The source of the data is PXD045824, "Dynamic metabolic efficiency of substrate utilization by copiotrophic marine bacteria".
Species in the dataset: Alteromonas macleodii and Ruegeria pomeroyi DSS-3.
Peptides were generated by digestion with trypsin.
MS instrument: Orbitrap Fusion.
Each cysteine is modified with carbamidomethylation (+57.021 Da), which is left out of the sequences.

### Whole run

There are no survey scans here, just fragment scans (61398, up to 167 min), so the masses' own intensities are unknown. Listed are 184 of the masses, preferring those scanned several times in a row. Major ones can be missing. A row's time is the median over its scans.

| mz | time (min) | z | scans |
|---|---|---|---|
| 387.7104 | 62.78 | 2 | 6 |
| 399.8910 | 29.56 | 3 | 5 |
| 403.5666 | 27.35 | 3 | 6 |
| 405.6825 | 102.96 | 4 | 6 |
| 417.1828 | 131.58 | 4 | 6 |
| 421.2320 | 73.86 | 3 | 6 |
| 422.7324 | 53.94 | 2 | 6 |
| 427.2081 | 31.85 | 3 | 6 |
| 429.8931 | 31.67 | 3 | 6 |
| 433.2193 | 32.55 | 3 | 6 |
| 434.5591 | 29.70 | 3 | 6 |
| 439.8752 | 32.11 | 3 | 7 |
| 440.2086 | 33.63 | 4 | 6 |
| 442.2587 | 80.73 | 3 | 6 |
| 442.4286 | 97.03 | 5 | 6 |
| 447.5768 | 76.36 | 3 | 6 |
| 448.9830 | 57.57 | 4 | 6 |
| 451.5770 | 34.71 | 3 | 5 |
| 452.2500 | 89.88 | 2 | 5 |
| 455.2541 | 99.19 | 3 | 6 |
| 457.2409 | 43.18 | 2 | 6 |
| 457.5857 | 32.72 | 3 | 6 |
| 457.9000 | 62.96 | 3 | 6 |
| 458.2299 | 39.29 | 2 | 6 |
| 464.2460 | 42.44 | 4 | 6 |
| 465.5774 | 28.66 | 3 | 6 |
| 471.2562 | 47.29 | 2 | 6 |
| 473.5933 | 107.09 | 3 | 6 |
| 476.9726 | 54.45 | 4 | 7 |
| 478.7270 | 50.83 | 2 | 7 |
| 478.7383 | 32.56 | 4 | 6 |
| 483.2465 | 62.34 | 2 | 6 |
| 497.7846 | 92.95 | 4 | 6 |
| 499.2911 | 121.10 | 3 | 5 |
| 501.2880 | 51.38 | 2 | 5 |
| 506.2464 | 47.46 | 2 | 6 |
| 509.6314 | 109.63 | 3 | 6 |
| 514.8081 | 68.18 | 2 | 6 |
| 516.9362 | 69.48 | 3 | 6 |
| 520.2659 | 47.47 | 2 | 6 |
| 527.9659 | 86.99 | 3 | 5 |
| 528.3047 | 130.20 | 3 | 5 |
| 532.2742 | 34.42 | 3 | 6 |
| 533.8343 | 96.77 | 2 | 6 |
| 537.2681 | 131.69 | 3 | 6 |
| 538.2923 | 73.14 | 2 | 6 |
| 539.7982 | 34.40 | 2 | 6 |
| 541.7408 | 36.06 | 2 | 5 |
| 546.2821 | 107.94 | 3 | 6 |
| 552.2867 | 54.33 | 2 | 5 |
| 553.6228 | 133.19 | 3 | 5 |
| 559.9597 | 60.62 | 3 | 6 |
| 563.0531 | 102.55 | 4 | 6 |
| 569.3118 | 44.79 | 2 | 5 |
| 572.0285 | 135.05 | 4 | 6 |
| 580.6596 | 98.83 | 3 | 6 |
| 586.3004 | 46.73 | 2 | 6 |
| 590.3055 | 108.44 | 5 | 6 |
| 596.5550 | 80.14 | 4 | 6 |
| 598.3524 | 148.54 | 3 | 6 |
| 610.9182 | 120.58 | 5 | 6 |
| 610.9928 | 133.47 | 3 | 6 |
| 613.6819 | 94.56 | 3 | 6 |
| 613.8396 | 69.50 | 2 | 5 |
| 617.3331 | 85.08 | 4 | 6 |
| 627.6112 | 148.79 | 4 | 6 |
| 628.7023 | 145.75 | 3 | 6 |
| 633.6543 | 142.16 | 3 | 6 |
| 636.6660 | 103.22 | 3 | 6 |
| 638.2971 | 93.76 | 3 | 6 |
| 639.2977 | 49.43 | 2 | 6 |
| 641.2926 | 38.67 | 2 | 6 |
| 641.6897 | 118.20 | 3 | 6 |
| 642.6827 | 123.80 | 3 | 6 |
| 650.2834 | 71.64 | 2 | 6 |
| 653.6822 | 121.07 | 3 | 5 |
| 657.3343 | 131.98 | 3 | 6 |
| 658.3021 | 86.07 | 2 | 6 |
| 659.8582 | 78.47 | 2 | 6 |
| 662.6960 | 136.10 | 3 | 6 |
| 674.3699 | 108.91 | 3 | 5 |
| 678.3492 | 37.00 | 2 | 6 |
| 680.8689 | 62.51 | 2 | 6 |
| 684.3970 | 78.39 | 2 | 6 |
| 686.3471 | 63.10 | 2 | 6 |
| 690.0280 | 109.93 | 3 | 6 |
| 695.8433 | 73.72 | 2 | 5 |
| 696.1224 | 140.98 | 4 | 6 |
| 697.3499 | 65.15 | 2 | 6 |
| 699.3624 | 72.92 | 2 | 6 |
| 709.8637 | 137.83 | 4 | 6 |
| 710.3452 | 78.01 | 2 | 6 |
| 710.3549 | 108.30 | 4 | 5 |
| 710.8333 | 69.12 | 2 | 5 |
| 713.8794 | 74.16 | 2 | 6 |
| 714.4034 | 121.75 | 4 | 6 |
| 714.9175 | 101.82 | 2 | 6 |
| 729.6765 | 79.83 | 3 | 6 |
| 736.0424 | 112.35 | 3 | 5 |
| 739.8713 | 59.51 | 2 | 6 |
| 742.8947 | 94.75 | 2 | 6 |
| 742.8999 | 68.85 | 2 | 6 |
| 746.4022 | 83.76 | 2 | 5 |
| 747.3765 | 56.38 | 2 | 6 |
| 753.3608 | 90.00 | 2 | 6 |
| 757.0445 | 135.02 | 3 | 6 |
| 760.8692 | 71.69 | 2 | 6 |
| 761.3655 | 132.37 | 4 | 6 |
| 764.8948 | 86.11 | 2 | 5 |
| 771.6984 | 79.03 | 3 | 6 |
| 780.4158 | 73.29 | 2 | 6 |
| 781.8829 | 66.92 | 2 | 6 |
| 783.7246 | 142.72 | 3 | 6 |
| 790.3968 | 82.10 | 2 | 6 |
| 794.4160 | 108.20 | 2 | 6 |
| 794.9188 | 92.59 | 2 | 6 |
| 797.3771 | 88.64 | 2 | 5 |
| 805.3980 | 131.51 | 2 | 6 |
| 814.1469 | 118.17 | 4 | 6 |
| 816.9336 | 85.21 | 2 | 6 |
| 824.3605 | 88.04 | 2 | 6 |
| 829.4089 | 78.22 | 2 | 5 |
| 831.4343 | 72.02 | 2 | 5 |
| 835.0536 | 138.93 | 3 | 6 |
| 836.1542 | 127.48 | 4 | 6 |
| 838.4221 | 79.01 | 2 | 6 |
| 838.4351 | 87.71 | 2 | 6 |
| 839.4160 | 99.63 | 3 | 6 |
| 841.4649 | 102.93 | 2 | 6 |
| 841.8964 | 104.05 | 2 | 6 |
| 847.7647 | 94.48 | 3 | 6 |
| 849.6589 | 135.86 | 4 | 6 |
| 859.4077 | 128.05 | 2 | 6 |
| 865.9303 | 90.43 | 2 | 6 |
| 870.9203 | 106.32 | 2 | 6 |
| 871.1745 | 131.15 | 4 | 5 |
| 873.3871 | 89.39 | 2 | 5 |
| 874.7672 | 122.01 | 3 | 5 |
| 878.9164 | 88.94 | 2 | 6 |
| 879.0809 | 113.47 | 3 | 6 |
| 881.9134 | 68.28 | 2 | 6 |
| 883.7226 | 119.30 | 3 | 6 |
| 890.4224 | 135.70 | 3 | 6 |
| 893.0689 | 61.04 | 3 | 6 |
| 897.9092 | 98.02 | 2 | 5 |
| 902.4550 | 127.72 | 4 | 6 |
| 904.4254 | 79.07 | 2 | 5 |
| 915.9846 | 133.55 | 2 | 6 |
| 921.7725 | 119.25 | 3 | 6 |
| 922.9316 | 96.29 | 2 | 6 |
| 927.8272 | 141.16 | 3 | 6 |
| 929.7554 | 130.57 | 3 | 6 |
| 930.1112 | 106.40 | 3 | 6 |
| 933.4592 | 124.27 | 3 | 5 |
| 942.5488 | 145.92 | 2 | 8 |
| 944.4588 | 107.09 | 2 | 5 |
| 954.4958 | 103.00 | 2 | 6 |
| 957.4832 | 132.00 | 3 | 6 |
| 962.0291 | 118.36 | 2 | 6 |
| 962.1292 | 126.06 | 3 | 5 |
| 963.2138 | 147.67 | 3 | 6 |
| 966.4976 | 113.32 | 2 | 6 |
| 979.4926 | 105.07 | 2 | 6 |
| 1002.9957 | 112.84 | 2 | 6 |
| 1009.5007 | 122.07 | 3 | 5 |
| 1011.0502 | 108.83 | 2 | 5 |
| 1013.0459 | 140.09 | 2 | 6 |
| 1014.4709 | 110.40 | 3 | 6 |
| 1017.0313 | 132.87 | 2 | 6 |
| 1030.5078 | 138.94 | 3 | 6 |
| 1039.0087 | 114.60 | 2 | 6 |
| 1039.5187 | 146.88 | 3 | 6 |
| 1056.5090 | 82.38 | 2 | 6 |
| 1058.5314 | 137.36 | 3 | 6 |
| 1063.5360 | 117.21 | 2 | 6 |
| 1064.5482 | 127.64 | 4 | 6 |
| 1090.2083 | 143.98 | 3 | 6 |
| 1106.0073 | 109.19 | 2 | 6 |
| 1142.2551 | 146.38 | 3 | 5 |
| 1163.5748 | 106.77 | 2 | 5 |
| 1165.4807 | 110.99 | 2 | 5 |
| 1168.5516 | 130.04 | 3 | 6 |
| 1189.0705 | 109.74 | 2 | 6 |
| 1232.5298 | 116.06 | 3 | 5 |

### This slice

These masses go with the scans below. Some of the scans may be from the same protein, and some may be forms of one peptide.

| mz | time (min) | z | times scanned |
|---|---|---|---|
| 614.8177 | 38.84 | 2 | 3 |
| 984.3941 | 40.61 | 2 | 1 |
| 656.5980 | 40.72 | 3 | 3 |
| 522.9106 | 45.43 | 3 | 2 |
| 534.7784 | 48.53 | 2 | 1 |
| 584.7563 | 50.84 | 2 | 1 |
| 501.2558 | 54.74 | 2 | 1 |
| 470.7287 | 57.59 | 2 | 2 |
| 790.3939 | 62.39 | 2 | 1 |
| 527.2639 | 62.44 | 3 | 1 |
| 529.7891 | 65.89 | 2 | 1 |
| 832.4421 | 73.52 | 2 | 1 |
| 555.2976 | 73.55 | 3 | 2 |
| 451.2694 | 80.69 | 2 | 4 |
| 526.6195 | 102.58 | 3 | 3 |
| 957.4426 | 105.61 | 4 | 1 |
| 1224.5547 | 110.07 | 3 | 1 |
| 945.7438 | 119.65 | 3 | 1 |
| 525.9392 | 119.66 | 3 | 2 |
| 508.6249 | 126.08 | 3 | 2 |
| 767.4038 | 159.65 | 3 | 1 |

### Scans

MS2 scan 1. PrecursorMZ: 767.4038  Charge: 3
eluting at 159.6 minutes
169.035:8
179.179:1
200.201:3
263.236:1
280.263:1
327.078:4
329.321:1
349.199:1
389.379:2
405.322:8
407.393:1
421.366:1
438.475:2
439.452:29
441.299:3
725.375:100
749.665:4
Sequence: no reliable match

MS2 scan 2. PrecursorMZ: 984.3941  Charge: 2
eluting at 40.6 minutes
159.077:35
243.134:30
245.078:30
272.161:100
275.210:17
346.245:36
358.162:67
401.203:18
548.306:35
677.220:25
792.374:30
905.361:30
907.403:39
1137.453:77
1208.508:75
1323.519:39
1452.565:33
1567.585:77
Sequence: SALEDEDADDDEDSDAKK
Estimated confidence: 0.99
Alternative assignments: none in contention
From: site-specific DNA-methyltransferase (adenine-specific) (hsdM, Q5LPW6)
Annotated peaks: 272.161: b3, 1137.453: y10, 1567.585: y14, 358.162: internal LED, 907.403: y8, 1323.519: y12, 346.245: y3, 159.077: b2, 548.306: y5, 1452.565: y13, 243.134: internal LE, 792.374: y7, 245.078: internal ED, 905.361: y16++, 401.203: b4, 275.210: y2

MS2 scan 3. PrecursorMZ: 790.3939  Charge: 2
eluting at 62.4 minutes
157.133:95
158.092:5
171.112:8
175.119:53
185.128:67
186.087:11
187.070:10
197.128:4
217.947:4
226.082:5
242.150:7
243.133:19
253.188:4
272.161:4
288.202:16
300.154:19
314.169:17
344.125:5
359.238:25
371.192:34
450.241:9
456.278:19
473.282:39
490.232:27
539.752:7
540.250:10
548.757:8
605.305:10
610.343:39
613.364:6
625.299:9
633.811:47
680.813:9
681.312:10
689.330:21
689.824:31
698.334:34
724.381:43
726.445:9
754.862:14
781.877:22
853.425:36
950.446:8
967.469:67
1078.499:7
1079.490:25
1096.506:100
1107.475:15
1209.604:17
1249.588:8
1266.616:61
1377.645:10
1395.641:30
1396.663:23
Sequence: ALEGLENENHNALR
Estimated confidence: 0.99
Alternative assignments: none in contention
From: site-specific DNA-methyltransferase (adenine-specific) (hsdM, Q5LPW6)
Annotated peaks: 1096.506: y9, 157.133: a2, 967.469: y8, 185.128: b2, 1266.616: y11, 175.119: y1, 633.811: y11++, 724.381: y6, 473.282: y4, 610.343: y5, 853.425: y7, 371.192: b4, 698.334: y12++, 689.824: y12-NH3++, 1395.641: y12, 359.238: y3, 1079.490: y9-NH3, 781.877: parent-NH3++, 689.330: y12-H2O++, 300.154: internal LEG, 243.133: internal LE, 314.169: b3, 1209.604: y10, 288.202: y2, 186.087: internal NA, 605.305: y10++, 540.250: y9-NH3++, 187.070: internal EG, 1377.645: y12-H2O, 625.299: y11-NH3++, 548.757: y9++, 1249.588: y11-NH3, 171.112: internal GL, 950.446: y8-NH3, 539.752: y9-H2O++, 1078.499: y9-H2O, 158.092: y1-NH3

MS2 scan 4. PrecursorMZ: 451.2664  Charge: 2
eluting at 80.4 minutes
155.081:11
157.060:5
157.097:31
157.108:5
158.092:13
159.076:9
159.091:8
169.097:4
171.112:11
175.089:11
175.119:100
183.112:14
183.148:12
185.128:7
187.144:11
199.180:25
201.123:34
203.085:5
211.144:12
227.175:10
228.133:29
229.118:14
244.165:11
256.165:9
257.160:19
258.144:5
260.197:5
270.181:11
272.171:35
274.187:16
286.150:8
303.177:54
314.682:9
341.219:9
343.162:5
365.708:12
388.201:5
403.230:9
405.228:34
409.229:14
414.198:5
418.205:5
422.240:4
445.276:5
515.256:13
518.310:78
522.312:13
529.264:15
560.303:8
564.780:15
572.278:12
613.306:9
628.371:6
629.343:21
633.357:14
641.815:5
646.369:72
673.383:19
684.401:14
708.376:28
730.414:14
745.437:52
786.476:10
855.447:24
Sequence: GVVQLMVR
Estimated confidence: 0.99
Alternative assignments: none in contention
From: site-specific DNA-methyltransferase (adenine-specific) (hsdM, Q5LPW6)
Annotated peaks: 175.119: y1, 518.310: y4, 646.369: y5, 745.437: y6, 405.228: y3, 157.097: b2, 228.133: internal VQ, 629.343: y5-NH3, 257.160: y2-NH3, 274.187: y2, 158.092: y1-NH3, 256.165: b3, 341.219: internal VQL, 388.201: y3-NH3, 157.108: y1-H2O
Another precursor seems to contribute: KVLGVFGELHPR (3+), giving 272.171: y2, 409.229: y3, 522.312: y4, 708.376: y6, 855.447: y7

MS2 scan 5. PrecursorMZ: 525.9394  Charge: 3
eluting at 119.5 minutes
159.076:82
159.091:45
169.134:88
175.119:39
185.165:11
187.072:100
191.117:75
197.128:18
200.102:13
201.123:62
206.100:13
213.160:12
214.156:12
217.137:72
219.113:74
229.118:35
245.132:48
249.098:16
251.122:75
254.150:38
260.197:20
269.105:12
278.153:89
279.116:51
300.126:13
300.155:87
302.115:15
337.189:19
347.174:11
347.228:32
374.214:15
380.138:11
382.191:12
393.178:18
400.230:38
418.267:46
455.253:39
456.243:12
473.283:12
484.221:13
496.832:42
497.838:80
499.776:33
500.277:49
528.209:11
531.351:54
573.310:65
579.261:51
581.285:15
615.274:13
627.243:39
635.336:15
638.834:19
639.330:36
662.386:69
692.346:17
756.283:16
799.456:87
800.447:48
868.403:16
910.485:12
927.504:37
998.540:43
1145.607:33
Sequence: ADLMFAQHMLASLK
Estimated confidence: 0.99
Alternative assignments: none in contention
From: site-specific DNA-methyltransferase (adenine-specific) (hsdM, Q5LPW6)
Annotated peaks: 187.072: b2, 300.155: b3, 799.456: y7, 159.076: a2, 251.122: internal MF-CO, 191.117: internal FA-CO, 219.113: internal FA, 217.137: internal LM-CO, 662.386: y6, 573.310: y10++, 201.123: y4-NH3++, 531.351: y5, 279.116: internal MF, 245.132: internal LM, 418.267: y4, 998.540: y9, 455.253: y8-H2O++, 400.230: y7++, 927.504: y8, 229.118: internal DL, 1145.607: y10, 499.776: y9++, 347.228: y3, 260.197: y2, 638.834: y11++, 200.102: internal AQ, 269.105: internal HM, 382.191: internal HML, 910.485: y8-NH3, 347.174: internal FAQ

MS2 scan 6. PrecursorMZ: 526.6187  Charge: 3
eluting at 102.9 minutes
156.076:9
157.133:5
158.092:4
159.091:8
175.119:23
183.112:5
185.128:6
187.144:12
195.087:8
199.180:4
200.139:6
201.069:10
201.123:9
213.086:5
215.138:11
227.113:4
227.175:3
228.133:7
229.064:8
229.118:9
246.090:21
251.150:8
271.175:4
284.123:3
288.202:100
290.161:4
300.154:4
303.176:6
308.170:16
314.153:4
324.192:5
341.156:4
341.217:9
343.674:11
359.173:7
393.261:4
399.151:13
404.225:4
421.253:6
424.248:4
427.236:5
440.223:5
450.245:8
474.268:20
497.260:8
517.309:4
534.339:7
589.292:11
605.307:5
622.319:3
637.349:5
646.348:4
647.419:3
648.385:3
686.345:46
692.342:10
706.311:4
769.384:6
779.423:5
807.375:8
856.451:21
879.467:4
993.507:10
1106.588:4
Sequence: MNLLLHGIPDADIR
Estimated confidence: 0.99
Alternative assignments: none in contention
From: site-specific DNA-methyltransferase (adenine-specific) (hsdM, Q5LPW6)
Annotated peaks: 288.202: y2, 686.345: y6, 175.119: y1, 856.451: y8, 246.090: b2, 474.268: y4, 308.170: internal LHG, 399.151: internal PDAD, 589.292: y5, 343.674: y6++, 993.507: y9, 201.123: internal DI-CO, 341.217: internal NLL, 229.118: internal DI, 251.150: internal LH, 497.260: y9++, 195.087: internal HG, 229.064: b2-NH3, 228.133: internal NL, 359.173: b3, 200.139: internal NL-CO, 421.253: internal LLHG, 779.423: b7, 213.086: internal PD, 300.154: internal ADI, 199.180: internal LL-CO, 158.092: y1-NH3, 1106.588: y10, 271.175: y2-NH3, 284.123: internal PDA, 227.175: internal LL

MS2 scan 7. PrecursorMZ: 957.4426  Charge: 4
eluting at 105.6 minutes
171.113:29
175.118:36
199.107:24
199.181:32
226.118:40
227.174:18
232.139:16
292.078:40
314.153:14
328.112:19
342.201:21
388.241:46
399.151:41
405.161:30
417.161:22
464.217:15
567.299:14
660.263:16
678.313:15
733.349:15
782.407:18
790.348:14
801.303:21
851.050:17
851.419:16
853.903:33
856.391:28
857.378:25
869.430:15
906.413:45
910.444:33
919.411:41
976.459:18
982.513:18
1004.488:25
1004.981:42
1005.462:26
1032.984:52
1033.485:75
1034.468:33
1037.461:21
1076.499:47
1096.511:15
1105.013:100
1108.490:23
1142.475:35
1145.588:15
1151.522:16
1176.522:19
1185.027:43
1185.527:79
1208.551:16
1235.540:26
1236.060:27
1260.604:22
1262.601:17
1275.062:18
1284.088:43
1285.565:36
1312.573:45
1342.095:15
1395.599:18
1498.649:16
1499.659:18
Sequence: ILDPQGGTSLYDPTCGSGGMLNQGYEYALQHDGRR
Estimated confidence: 0.99
Alternative assignments: none in contention
From: site-specific DNA-methyltransferase (adenine-specific) (hsdM, Q5LPW6)
Annotated peaks: 1105.013: y20++, 1185.527: y21++ isotope, 1033.485: y18++ isotope, 1032.984: y18++, 1076.499: y19++, 388.241: y3, 1185.027: y21++, 1284.088: y23++, 1004.981: y17++ isotope, 226.118: internal PQ, 175.118: y1, 853.903: y14++, 910.444: y15++, 199.181: a2, 171.113: internal PT-CO, 856.391: y23+++, 1235.540: y22++, 1004.488: y17++, 199.107: internal PT, 1260.604: b12, 342.201: b3, 1176.522: y21-NH3++, 982.513: b10, 227.174: b2, 1275.062: y23-H2O++, 782.407: b8, 851.419: b9-H2O, 1096.511: y20-NH3++, 869.430: b9, 1145.588: b11, 790.348: y21+++
Another precursor seems to contribute: MCILDETDSGLDVDAMK (2+), giving 292.078: b2, 405.161: b3, 464.217: y4, 678.313: y6, 1151.522: y11, 1395.599: y13

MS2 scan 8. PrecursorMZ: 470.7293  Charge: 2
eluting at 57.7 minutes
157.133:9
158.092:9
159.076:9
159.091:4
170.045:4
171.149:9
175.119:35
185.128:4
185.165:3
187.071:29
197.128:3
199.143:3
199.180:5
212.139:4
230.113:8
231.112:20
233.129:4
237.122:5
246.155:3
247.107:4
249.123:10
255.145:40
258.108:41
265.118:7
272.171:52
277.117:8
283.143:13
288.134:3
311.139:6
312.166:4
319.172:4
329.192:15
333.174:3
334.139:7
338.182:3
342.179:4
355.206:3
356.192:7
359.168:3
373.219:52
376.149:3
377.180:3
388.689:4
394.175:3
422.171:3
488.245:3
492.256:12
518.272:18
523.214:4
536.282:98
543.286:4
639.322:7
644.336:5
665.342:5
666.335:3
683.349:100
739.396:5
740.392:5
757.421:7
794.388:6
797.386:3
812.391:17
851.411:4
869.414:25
Sequence: AGEFYTPR
Estimated confidence: 0.99
Alternative assignments: none in contention
From: site-specific DNA-methyltransferase (adenine-specific) (hsdM, Q5LPW6)
Annotated peaks: 683.349: y5, 536.282: y4, 373.219: y3, 272.171: y2, 258.108: b3, 255.145: y2-NH3, 175.119: y1, 187.071: internal GE, 869.414: y7, 518.272: y4-H2O, 812.391: y6, 283.143: internal FY-CO, 249.123: internal EF-CO, 158.092: y1-NH3, 159.076: internal GE-CO, 230.113: a3, 277.117: internal EF, 356.192: y3-NH3, 334.139: internal GEF, 265.118: internal YT, 311.139: internal FY, 794.388: y6-H2O, 665.342: y5-H2O, 237.122: internal YT-CO, 851.411: y7-H2O, 342.179: y5++, 247.107: internal YT-H2O, 333.174: y5-H2O++, 355.206: y3-H2O

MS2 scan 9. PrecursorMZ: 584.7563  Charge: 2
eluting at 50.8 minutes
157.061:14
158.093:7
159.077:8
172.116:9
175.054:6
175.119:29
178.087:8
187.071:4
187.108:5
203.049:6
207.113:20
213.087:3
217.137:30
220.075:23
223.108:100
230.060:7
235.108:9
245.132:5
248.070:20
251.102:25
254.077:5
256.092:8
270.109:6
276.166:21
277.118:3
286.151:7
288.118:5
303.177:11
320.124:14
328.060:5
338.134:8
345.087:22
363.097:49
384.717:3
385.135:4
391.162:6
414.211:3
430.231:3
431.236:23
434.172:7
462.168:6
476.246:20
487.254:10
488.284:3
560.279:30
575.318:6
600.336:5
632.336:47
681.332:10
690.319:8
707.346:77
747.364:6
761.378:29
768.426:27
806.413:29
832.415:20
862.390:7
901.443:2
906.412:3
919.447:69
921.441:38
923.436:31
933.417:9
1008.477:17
Sequence: CSDVFEQQR
Estimated confidence: 0.99
Alternative assignments: none in contention
From: site-specific DNA-methyltransferase (adenine-specific) (hsdM, Q5LPW6)
Annotated peaks: 707.346: y5, 363.097: b3, 921.441: y7, 560.279: y4, 175.119: y1, 806.413: y6, 431.236: y3, 220.075: a2, 345.087: b3-H2O, 248.070: b2, 1008.477: y8, 303.177: y2, 690.319: y5-NH3, 230.060: b2-H2O, 434.172: a4, 158.093: y1-NH3, 286.151: y2-NH3, 462.168: b4, 414.211: y3-NH3
Another precursor seems to contribute: SYSAEGVAETR (2+), giving 251.102: b2, 276.166: y2, 338.134: b3, 476.246: y4, 575.318: y5, 632.336: y6, 761.378: y7, 832.415: y8, 919.447: y9

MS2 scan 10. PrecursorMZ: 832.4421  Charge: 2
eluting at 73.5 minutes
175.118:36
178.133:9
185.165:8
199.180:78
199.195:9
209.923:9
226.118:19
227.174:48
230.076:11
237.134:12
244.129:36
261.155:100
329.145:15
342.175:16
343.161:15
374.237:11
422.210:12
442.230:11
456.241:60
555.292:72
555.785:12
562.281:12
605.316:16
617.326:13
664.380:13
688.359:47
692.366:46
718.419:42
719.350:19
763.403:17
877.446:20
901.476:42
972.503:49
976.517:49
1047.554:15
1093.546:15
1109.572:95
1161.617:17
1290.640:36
Sequence: LLNDVHANVANELNK
Estimated confidence: 0.99
Alternative assignments: none in contention
From: site-specific DNA-methyltransferase (adenine-specific) (hsdM, Q5LPW6)
Annotated peaks: 261.155: y2, 1109.572: y10, 199.180: a2, 555.292: y10++, 456.241: b4, 972.503: y9, 976.517: b9, 227.174: b2, 688.359: y6, 692.366: b6, 901.476: y8, 244.129: y2-NH3, 1290.640: b12, 877.446: b8, 719.350: y13++, 763.403: b7, 1161.617: b11, 329.145: internal NDV, 1047.554: b10, 343.161: internal LND, 617.326: y5, 237.134: internal VH, 422.210: internal VHAN, 374.237: y3, 230.076: internal ND, 442.230: y8-H2O++

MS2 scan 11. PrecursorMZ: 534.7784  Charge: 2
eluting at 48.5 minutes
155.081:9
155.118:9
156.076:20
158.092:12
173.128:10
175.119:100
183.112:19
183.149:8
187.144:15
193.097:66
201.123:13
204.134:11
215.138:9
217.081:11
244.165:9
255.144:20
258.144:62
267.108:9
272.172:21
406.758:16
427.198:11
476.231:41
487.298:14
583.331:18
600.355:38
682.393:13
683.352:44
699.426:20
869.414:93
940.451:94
Relative to scan 8, this peptide measures about 128.10 Da heavier. The peaks in common include scan 8's y1, y2, y5 and y7.
Sequence: KAGEFYTPR
Estimated confidence: 0.99
Alternative assignments: none in contention
From: site-specific DNA-methyltransferase (adenine-specific) (hsdM, Q5LPW6)
Annotated peaks: 175.119: y1, 940.451: y8, 869.414: y7, 683.352: y5, 272.172: y2, 255.144: y2-NH3, 183.112: b2-NH3, 158.092: y1-NH3

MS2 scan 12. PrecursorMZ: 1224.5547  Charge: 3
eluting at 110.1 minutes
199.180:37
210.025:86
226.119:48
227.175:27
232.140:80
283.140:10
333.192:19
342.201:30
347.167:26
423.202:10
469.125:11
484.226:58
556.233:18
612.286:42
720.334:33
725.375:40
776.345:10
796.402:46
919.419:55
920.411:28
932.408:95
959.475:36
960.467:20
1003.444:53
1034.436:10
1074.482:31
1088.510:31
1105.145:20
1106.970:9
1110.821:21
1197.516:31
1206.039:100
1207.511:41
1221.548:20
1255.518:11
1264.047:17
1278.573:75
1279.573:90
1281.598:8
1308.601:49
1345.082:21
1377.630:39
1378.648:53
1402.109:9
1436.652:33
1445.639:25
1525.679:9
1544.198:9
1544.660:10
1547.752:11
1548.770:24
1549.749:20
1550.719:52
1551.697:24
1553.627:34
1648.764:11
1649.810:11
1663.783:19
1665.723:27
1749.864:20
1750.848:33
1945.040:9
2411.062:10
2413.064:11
Sequence: ILDPQGGTSLYDPTCGSGGMLNQGYEYALQHDGR picked at isotope +1
Estimated confidence: 0.85
Alternative assignments: ILDPQ[+0.9840]GGTSLYDPTCGSGGMLNQGYEYALQHDGR 0.15
From: site-specific DNA-methyltransferase (adenine-specific) (hsdM, Q5LPW6)
Annotated peaks (best match): 1206.039: y22++, 232.140: y2, 484.226: y4, 1550.719: y13, 1308.601: y11, 796.402: y7, 612.286: y5, 725.375: y6, 199.180: a2, 959.475: y8, 1436.652: y12, 1088.510: y9, 1197.516: y22-NH3++, 342.201: b3, 227.175: b2, 347.167: y3, 1345.082: y24++, 1663.783: y14, 2411.062: y22, 283.140: internal PQG, 1106.970: y20++

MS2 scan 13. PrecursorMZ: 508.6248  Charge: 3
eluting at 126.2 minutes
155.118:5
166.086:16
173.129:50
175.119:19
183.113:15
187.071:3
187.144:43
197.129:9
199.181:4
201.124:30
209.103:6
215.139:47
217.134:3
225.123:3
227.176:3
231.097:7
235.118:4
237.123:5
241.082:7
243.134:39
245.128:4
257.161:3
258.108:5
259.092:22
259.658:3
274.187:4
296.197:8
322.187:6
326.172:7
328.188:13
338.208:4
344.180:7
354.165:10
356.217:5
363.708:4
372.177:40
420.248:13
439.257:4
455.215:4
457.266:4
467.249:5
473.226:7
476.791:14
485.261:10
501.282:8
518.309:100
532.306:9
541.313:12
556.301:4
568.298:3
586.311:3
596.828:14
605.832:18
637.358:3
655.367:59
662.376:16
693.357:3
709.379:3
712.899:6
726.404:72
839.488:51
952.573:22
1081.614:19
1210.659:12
Sequence: VTLEELLAHPFVR
Estimated confidence: 0.99
Alternative assignments: none in contention
From: site-specific DNA-methyltransferase (adenine-specific) (hsdM, Q5LPW6)
Annotated peaks: 518.309: y4, 726.404: y6, 655.367: y5, 839.488: y7, 173.129: a2, 215.139: internal TL, 187.144: internal TL-CO, 372.177: internal LEE, 243.134: internal LE, 201.124: b2, 259.092: internal EE, 952.573: y8, 175.119: y1, 1081.614: y9, 605.832: y10++, 662.376: y11++, 183.113: b2-H2O, 596.828: y10-H2O++, 476.791: y8++, 420.248: y7++, 328.188: y5++, 1210.659: y10, 541.313: y9++, 485.261: internal LEEL, 354.165: internal LEE-H2O, 197.129: internal TL-H2O, 532.306: y9-H2O++, 501.282: y4-NH3, 296.197: b3-H2O, 344.180: internal TLE, 231.097: internal EE-CO, 241.082: internal EE-H2O, 473.226: internal TLEE, 326.172: internal TLE-H2O, 712.899: y12++, 209.103: internal AH, 322.187: internal LAH, 356.217: internal ELL, 245.128: internal PF, 363.708: y6++, 274.187: y2, 199.181: internal LL-CO, 338.208: internal ELL-H2O, 235.118: internal HP, 225.123: internal LE-H2O, 227.176: internal LL, 259.658: y4++, 217.134: internal PF-CO, 257.161: y2-NH3, 709.379: y6-NH3

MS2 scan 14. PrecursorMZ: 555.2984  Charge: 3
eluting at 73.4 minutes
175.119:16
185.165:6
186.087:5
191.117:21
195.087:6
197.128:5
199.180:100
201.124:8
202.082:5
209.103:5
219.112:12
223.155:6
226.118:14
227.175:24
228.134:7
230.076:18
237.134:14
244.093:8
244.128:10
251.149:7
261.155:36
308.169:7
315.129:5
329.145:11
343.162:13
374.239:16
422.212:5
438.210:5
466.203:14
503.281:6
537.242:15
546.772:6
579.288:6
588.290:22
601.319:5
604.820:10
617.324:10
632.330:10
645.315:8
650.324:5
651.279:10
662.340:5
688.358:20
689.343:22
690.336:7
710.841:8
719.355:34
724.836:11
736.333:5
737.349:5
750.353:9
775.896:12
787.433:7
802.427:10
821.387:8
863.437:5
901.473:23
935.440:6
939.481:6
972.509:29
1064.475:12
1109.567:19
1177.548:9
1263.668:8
The same neutral mass as scan 10, in a different charge state and at about the same time. Recurring here: scan 10's y2, y3, y5, y6, y8, y9, y10 and y13++.
Sequence: LLNDVHANVANELNK
Estimated confidence: 0.99
Alternative assignments: none in contention
From: site-specific DNA-methyltransferase (adenine-specific) (hsdM, Q5LPW6)
Annotated peaks: 199.180: a2, 261.155: y2, 719.355: y13++, 972.509: y9, 227.175: b2, 901.473: y8, 688.358: y6, 1109.567: y10, 230.076: internal ND, 374.239: y3, 466.203: internal NDVH, 237.134: internal VH, 343.162: internal LND, 775.896: y14++, 329.145: internal NDV, 244.128: y2-NH3, 604.820: y11++, 617.324: y5, 710.841: y13-NH3++, 244.093: internal NE, 308.169: internal VHA, 228.134: internal LN, 787.433: y7, 503.281: y4, 546.772: y10-NH3++, 186.087: internal AN, 209.103: internal HA, 202.082: internal ND-CO, 662.340: y12++, 315.129: internal ANE, 422.212: internal VHAN
Another precursor seems to contribute: FAETAQGHIPVQHLTPMGQR (4+), giving 175.119: y1, 219.112: b2, 588.290: y5, 689.343: y6, 802.427: y7, 939.481: y8, 1263.668: y11

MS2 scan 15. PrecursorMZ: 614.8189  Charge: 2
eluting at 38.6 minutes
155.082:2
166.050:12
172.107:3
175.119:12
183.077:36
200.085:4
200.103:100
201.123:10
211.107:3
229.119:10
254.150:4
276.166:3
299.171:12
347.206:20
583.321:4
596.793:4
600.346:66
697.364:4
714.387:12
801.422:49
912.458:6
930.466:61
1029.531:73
Sequence: AQVESNPGVATR
Estimated confidence: 0.99
Alternative assignments: none in contention
From: site-specific DNA-methyltransferase (adenine-specific) (hsdM, Q5LPW6)
Annotated peaks: 200.103: b2, 1029.531: y10, 600.346: y6, 930.466: y9, 801.422: y8, 183.077: b2-NH3, 347.206: y3, 299.171: b3, 175.119: y1, 714.387: y7, 201.123: internal VE-CO, 229.119: internal VE, 912.458: y9-H2O, 254.150: internal PGV, 583.321: y6-NH3, 697.364: y7-NH3, 172.107: a2, 276.166: y2, 211.107: internal VE-H2O, 155.082: internal PG

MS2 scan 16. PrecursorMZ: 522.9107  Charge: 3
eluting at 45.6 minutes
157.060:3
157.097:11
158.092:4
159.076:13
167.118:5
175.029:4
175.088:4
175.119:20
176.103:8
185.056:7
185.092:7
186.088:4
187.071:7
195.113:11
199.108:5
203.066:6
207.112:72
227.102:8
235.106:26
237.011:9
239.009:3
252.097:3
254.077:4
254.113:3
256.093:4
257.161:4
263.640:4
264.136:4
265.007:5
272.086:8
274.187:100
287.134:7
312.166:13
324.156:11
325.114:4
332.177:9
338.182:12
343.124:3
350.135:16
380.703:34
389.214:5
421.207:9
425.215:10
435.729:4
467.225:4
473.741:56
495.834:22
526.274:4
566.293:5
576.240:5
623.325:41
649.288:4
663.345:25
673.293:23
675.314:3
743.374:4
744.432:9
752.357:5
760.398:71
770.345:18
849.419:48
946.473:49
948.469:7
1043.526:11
Sequence: YADSSPPPEPHDVR
Estimated confidence: 0.99
Alternative assignments: none in contention
From: site-specific DNA-methyltransferase (adenine-specific) (hsdM, Q5LPW6)
Annotated peaks: 274.187: y2, 207.112: a2, 473.741: y8++, 946.473: y8, 849.419: y7, 623.325: y5, 235.106: b2, 673.293: internal PPEPHD, 175.119: y1, 350.135: b3, 159.076: internal AD-CO, 312.166: y5++, 324.156: internal PPE, 157.097: internal SP-CO, 1043.526: y9, 195.113: y3++, 425.215: y7++, 421.207: internal PPPE, 227.102: internal PE, 185.092: internal SP, 187.071: internal AD, 185.056: internal DS-H2O, 203.066: internal DS, 389.214: y3, 199.108: internal PE-CO, 576.240: internal PEPHD, 257.161: y2-NH3, 263.640: y4++, 158.092: y1-NH3, 526.274: y4

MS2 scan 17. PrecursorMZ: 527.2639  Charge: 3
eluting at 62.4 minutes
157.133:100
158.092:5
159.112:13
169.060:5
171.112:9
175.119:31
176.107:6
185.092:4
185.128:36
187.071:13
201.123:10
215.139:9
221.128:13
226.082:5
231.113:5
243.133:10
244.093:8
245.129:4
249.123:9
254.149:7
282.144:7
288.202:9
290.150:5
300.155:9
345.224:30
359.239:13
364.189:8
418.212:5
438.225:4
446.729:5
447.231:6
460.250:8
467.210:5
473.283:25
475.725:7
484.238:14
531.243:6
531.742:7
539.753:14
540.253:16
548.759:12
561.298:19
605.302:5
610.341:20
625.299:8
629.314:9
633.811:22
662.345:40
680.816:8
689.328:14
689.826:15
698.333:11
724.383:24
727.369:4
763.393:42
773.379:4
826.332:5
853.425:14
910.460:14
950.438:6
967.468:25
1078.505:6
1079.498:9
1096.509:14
The same neutral mass as scan 3, at another charge and at about the same time. Recurring here: that scan's y6, y7, y8, y9, y9++, y10++, y11++ and y12++.
Sequence: ALEGLENENHNALR
Estimated confidence: 0.99
Alternative assignments: none in contention
From: site-specific DNA-methyltransferase (adenine-specific) (hsdM, Q5LPW6)
Annotated peaks: 157.133: a2, 185.128: b2, 175.119: y1, 967.468: y8, 473.283: y4, 724.383: y6, 633.811: y11++, 610.341: y5, 540.253: y9-H2O++ isotope, 689.826: y12-NH3++, 484.238: y8++, 689.328: y12-H2O++, 1096.509: y9, 539.753: y9-H2O++, 853.425: y7, 187.071: internal EG, 359.239: y3, 548.759: y9++, 698.333: y12++, 243.133: internal LE, 288.202: y2, 171.112: internal GL, 215.139: internal LE-CO, 300.155: internal LEG, 625.299: y11-NH3++, 244.093: internal EN, 475.725: y8-NH3++, 282.144: internal LEG-H2O, 1078.505: y9-H2O, 950.438: y8-NH3, 169.060: internal EG-H2O, 226.082: internal EN-H2O, 605.302: y10++, 158.092: y1-NH3, 418.212: y7-H2O++
Another precursor seems to contribute: AAFTTTDGLR (2+), giving 290.150: b3, 345.224: y3, 460.250: y4, 561.298: y5, 662.345: y6, 763.393: y7, 910.460: y8

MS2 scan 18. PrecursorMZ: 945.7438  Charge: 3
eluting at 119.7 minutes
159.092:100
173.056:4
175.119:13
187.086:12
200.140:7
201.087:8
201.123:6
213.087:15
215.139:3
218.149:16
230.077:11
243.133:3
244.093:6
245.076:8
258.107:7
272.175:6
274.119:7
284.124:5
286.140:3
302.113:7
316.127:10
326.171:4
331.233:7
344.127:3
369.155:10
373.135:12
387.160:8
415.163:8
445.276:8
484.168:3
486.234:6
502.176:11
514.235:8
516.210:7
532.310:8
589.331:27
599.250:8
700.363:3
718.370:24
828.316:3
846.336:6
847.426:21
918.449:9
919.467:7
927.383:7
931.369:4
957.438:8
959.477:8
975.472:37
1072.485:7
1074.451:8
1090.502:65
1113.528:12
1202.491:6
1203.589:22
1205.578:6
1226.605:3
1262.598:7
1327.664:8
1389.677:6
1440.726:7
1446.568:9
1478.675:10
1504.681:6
Sequence: EAWETGDGVEGAEDWLDGAEEGSNLAK
Estimated confidence: 0.99
Alternative assignments: none in contention
From: site-specific DNA-methyltransferase (adenine-specific) (hsdM, Q5LPW6)
Annotated peaks: 159.092: imm W, 1090.502: y11, 975.472: y10, 589.331: y6, 718.370: y7, 1203.589: y12, 847.426: y8, 218.149: y2, 373.135: internal GAED, 230.077: internal GDG, 369.155: b3-H2O, 316.127: internal WE, 918.449: y9, 1446.568: b14, 201.087: b2, 245.076: internal ED, 387.160: b3, 445.276: y4, 599.250: b5-H2O, 1074.451: b10, 532.310: y5, 302.113: internal DW, 927.383: b9-H2O, 331.233: y3, 258.107: internal EGA, 516.210: b4, 200.140: y2-H2O, 274.119: internal DW-CO, 1072.485: y11-H2O, 1202.491: b12, 846.336: b8, 244.093: internal DGA, 201.123: y2-NH3, 1389.677: y13, 1504.681: y14, 173.056: internal GD, 828.316: b8-H2O, 700.363: y7-H2O, 286.140: internal GVE

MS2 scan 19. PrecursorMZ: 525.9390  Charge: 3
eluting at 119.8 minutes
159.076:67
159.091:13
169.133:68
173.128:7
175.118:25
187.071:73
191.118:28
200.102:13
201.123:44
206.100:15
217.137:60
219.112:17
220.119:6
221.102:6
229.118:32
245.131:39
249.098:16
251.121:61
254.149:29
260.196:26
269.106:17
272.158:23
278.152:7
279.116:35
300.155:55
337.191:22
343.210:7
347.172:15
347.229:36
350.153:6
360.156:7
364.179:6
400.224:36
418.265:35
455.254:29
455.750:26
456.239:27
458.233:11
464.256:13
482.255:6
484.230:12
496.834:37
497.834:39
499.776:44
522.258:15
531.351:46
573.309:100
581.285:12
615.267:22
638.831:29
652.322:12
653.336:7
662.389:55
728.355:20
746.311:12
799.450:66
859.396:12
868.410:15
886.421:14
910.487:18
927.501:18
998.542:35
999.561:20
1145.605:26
Same precursor as scan 5 and at about the same time. Shared peaks include scan 5's y7, y7++, y8, y9, y9++, y10, y10++ and y11++.
Sequence: ADLMFAQHMLASLK
Estimated confidence: 0.99
Alternative assignments: none in contention
From: site-specific DNA-methyltransferase (adenine-specific) (hsdM, Q5LPW6)
Annotated peaks: 573.309: y10++, 187.071: b2, 159.076: a2, 799.450: y7, 251.121: internal MF-CO, 217.137: internal LM-CO, 662.389: y6, 300.155: b3, 531.351: y5, 201.123: y4-NH3++, 499.776: y9++, 245.131: internal LM, 347.229: y3, 400.224: y7++, 998.542: y9, 279.116: internal MF, 418.265: y4, 229.118: internal DL, 455.254: y8-H2O++, 638.831: y11++, 191.118: internal FA-CO, 260.196: y2, 1145.605: y10, 272.158: a3, 910.487: y8-NH3, 927.501: y8, 219.112: internal FA, 269.106: internal HM, 347.172: internal FAQ, 464.256: y8++, 200.102: internal AQ, 484.230: internal FAQH, 360.156: internal DLM, 350.153: internal MFA

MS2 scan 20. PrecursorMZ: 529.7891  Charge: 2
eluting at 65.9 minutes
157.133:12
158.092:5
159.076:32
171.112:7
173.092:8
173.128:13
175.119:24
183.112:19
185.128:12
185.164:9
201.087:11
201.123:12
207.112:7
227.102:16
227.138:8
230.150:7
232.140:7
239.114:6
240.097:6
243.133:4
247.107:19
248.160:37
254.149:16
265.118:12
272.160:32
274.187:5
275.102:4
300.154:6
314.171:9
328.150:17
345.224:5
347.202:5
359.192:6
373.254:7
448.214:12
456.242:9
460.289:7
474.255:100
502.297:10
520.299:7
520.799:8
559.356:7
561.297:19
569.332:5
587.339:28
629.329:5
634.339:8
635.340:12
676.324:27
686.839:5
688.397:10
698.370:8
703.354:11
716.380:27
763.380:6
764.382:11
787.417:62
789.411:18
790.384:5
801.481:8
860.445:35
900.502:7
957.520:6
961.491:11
Sequence: TGLAELPETK
Estimated confidence: 0.99
Alternative assignments: none in contention
From: site-specific DNA-methyltransferase (adenine-specific) (hsdM, Q5LPW6)
Annotated peaks: 474.255: y4, 787.417: y7, 248.160: y2, 272.160: b3, 159.076: b2, 587.339: y5, 716.380: y6, 328.150: internal PET, 227.102: internal PE, 254.149: b3-H2O, 157.133: internal LA-CO, 185.128: internal LA, 201.087: internal AE, 314.171: internal LAE, 456.242: y4-H2O, 698.370: y6-H2O, 173.092: internal AE-CO, 230.150: y2-H2O, 171.112: internal GL, 900.502: y8, 359.192: y3-H2O, 957.520: y9, 569.332: y5-H2O, 243.133: internal EL

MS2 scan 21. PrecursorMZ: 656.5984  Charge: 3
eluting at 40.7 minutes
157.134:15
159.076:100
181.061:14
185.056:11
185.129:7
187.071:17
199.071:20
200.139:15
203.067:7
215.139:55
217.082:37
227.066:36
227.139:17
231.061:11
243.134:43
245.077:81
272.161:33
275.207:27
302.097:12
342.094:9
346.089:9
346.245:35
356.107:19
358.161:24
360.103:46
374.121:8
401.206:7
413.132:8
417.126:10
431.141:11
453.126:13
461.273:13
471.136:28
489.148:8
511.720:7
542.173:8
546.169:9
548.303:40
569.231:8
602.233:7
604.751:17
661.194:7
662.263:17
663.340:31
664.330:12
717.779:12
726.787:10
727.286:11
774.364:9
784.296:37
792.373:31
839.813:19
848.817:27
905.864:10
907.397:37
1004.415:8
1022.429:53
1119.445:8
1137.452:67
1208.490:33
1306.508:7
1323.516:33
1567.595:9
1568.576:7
The same neutral mass as scan 2, in a different charge state and at about the same time. Shared peaks include scan 2's y2, y3, y5, y7, y8, y10, y12 and y14.
Sequence: SALEDEDADDDEDSDAKK
Estimated confidence: 0.99
Alternative assignments: none in contention
From: site-specific DNA-methyltransferase (adenine-specific) (hsdM, Q5LPW6)
Annotated peaks: 159.076: b2, 245.077: internal ED, 1137.452: y10, 215.139: internal LE-CO, 1022.429: y9, 360.103: internal DED, 243.134: internal LE, 548.303: y5, 907.397: y8, 784.296: y14++, 217.082: internal ED-CO, 227.066: internal ED-H2O, 346.245: y3, 1208.490: y11, 1323.516: y12, 272.161: b3, 792.373: y7, 275.207: y2, 848.817: y15++, 358.161: internal LED, 839.813: y15-H2O++, 356.107: internal EDE-H2O, 604.751: y11++, 662.263: y12++, 187.071: internal DA, 157.134: internal AL-CO, 200.139: internal AK, 461.273: y4, 717.779: y13-H2O++, 302.097: internal DAD, 431.141: internal DEDA, 231.061: internal DD, 727.286: y13++ isotope, 185.056: internal DS-H2O, 726.787: y13++, 417.126: internal DADD, 342.094: internal DED-H2O, 346.089: internal DDD, 774.364: y7-H2O, 1567.595: y14, 569.231: y10++, 489.148: internal EDED, 374.121: internal EDE, 1119.445: y10-H2O, 1004.415: y9-H2O, 511.720: y9++, 203.067: internal DS, 185.129: internal AL, 401.206: b4

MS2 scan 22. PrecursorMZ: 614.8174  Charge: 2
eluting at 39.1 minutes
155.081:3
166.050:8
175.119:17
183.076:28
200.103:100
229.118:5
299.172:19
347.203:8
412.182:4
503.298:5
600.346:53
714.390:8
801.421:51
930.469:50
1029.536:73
The same precursor as scan 15. Shared peaks include scan 15's b3, y1, y3, y6, y7, y8, y9 and y10.
Sequence: AQVESNPGVATR
Estimated confidence: 0.99
Alternative assignments: none in contention
From: site-specific DNA-methyltransferase (adenine-specific) (hsdM, Q5LPW6)
Annotated peaks: 200.103: b2, 1029.536: y10, 600.346: y6, 801.421: y8, 930.469: y9, 183.076: b2-NH3, 299.172: b3, 175.119: y1, 347.203: y3, 714.390: y7, 229.118: internal VE, 503.298: y5, 155.081: internal PG

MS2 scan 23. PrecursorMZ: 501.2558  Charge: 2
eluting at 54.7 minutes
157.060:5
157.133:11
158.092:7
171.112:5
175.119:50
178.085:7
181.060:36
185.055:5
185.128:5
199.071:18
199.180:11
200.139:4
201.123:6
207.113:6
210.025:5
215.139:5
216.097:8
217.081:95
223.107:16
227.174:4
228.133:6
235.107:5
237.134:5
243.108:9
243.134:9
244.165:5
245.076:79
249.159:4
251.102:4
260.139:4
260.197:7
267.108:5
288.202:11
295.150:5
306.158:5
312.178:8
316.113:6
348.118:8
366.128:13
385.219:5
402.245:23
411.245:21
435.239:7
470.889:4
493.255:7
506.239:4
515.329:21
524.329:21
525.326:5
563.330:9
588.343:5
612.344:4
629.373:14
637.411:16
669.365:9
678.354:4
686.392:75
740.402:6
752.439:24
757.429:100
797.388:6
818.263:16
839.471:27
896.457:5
Sequence: DEAGNLNIR
Estimated confidence: 0.99
Alternative assignments: none in contention
From: site-specific DNA-methyltransferase (adenine-specific) (hsdM, Q5LPW6)
Annotated peaks: 757.429: y7, 217.081: a2, 245.076: b2, 686.392: y6, 175.119: y1, 402.245: y3, 515.329: y4, 629.373: y5, 288.202: y2, 243.108: internal AGN, 669.365: y6-NH3, 158.092: y1-NH3, 228.133: internal NL, 740.402: y7-NH3, 316.113: b3, 385.219: y3-NH3, 200.139: internal NL-CO, 612.344: y5-NH3

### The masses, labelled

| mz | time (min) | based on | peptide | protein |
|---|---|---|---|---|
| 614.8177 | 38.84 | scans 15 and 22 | AQVESNPGVATR | hsdM |
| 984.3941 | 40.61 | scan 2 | SALEDEDADDDEDSDAKK | hsdM |
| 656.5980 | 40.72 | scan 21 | SALEDEDADDDEDSDAKK | hsdM |
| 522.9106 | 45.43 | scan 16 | YADSSPPPEPHDVR | hsdM |
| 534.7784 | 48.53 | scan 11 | KAGEFYTPR | hsdM |
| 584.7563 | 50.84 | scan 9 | CSDVFEQQR | hsdM |
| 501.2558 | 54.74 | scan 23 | DEAGNLNIR | hsdM |
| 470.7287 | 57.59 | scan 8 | AGEFYTPR | hsdM |
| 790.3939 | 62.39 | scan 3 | ALEGLENENHNALR | hsdM |
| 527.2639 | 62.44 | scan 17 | ALEGLENENHNALR | hsdM |
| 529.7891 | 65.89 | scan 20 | TGLAELPETK | hsdM |
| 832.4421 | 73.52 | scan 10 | LLNDVHANVANELNK | hsdM |
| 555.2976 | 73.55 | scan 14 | LLNDVHANVANELNK | hsdM |
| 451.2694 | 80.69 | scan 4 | GVVQLMVR | hsdM |
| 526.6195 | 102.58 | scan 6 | MNLLLHGIPDADIR | hsdM |
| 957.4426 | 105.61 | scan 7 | ILDPQGGTSLYDPTCGSGGMLNQGYEYALQHDGRR | hsdM |
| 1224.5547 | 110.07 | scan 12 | ILDPQGGTSLYDPTCGSGGMLNQGYEYALQHDGR picked at isotope +1 | hsdM |
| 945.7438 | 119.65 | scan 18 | EAWETGDGVEGAEDWLDGAEEGSNLAK | hsdM |
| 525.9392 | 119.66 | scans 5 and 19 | ADLMFAQHMLASLK | hsdM |
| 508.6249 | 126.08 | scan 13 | VTLEELLAHPFVR | hsdM |
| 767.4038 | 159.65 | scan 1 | unknown | - |

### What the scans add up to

- Scans 2, 3, 4, 5, 6, 7, 8, 9, 10, 11, 12, 13, 14, 15, 16, 17, 18, 19, 20, 21, 22 and 23: 17 peptides of site-specific DNA-methyltransferase (adenine-specific) (hsdM, Q5LPW6). These scans cover residues 47-55, 97-125, 188-239, 257-270, 325-338, 459-467, 469-482, 534-545, 562-571, 635-652, 656-668 and 693-719 of its 900 residues.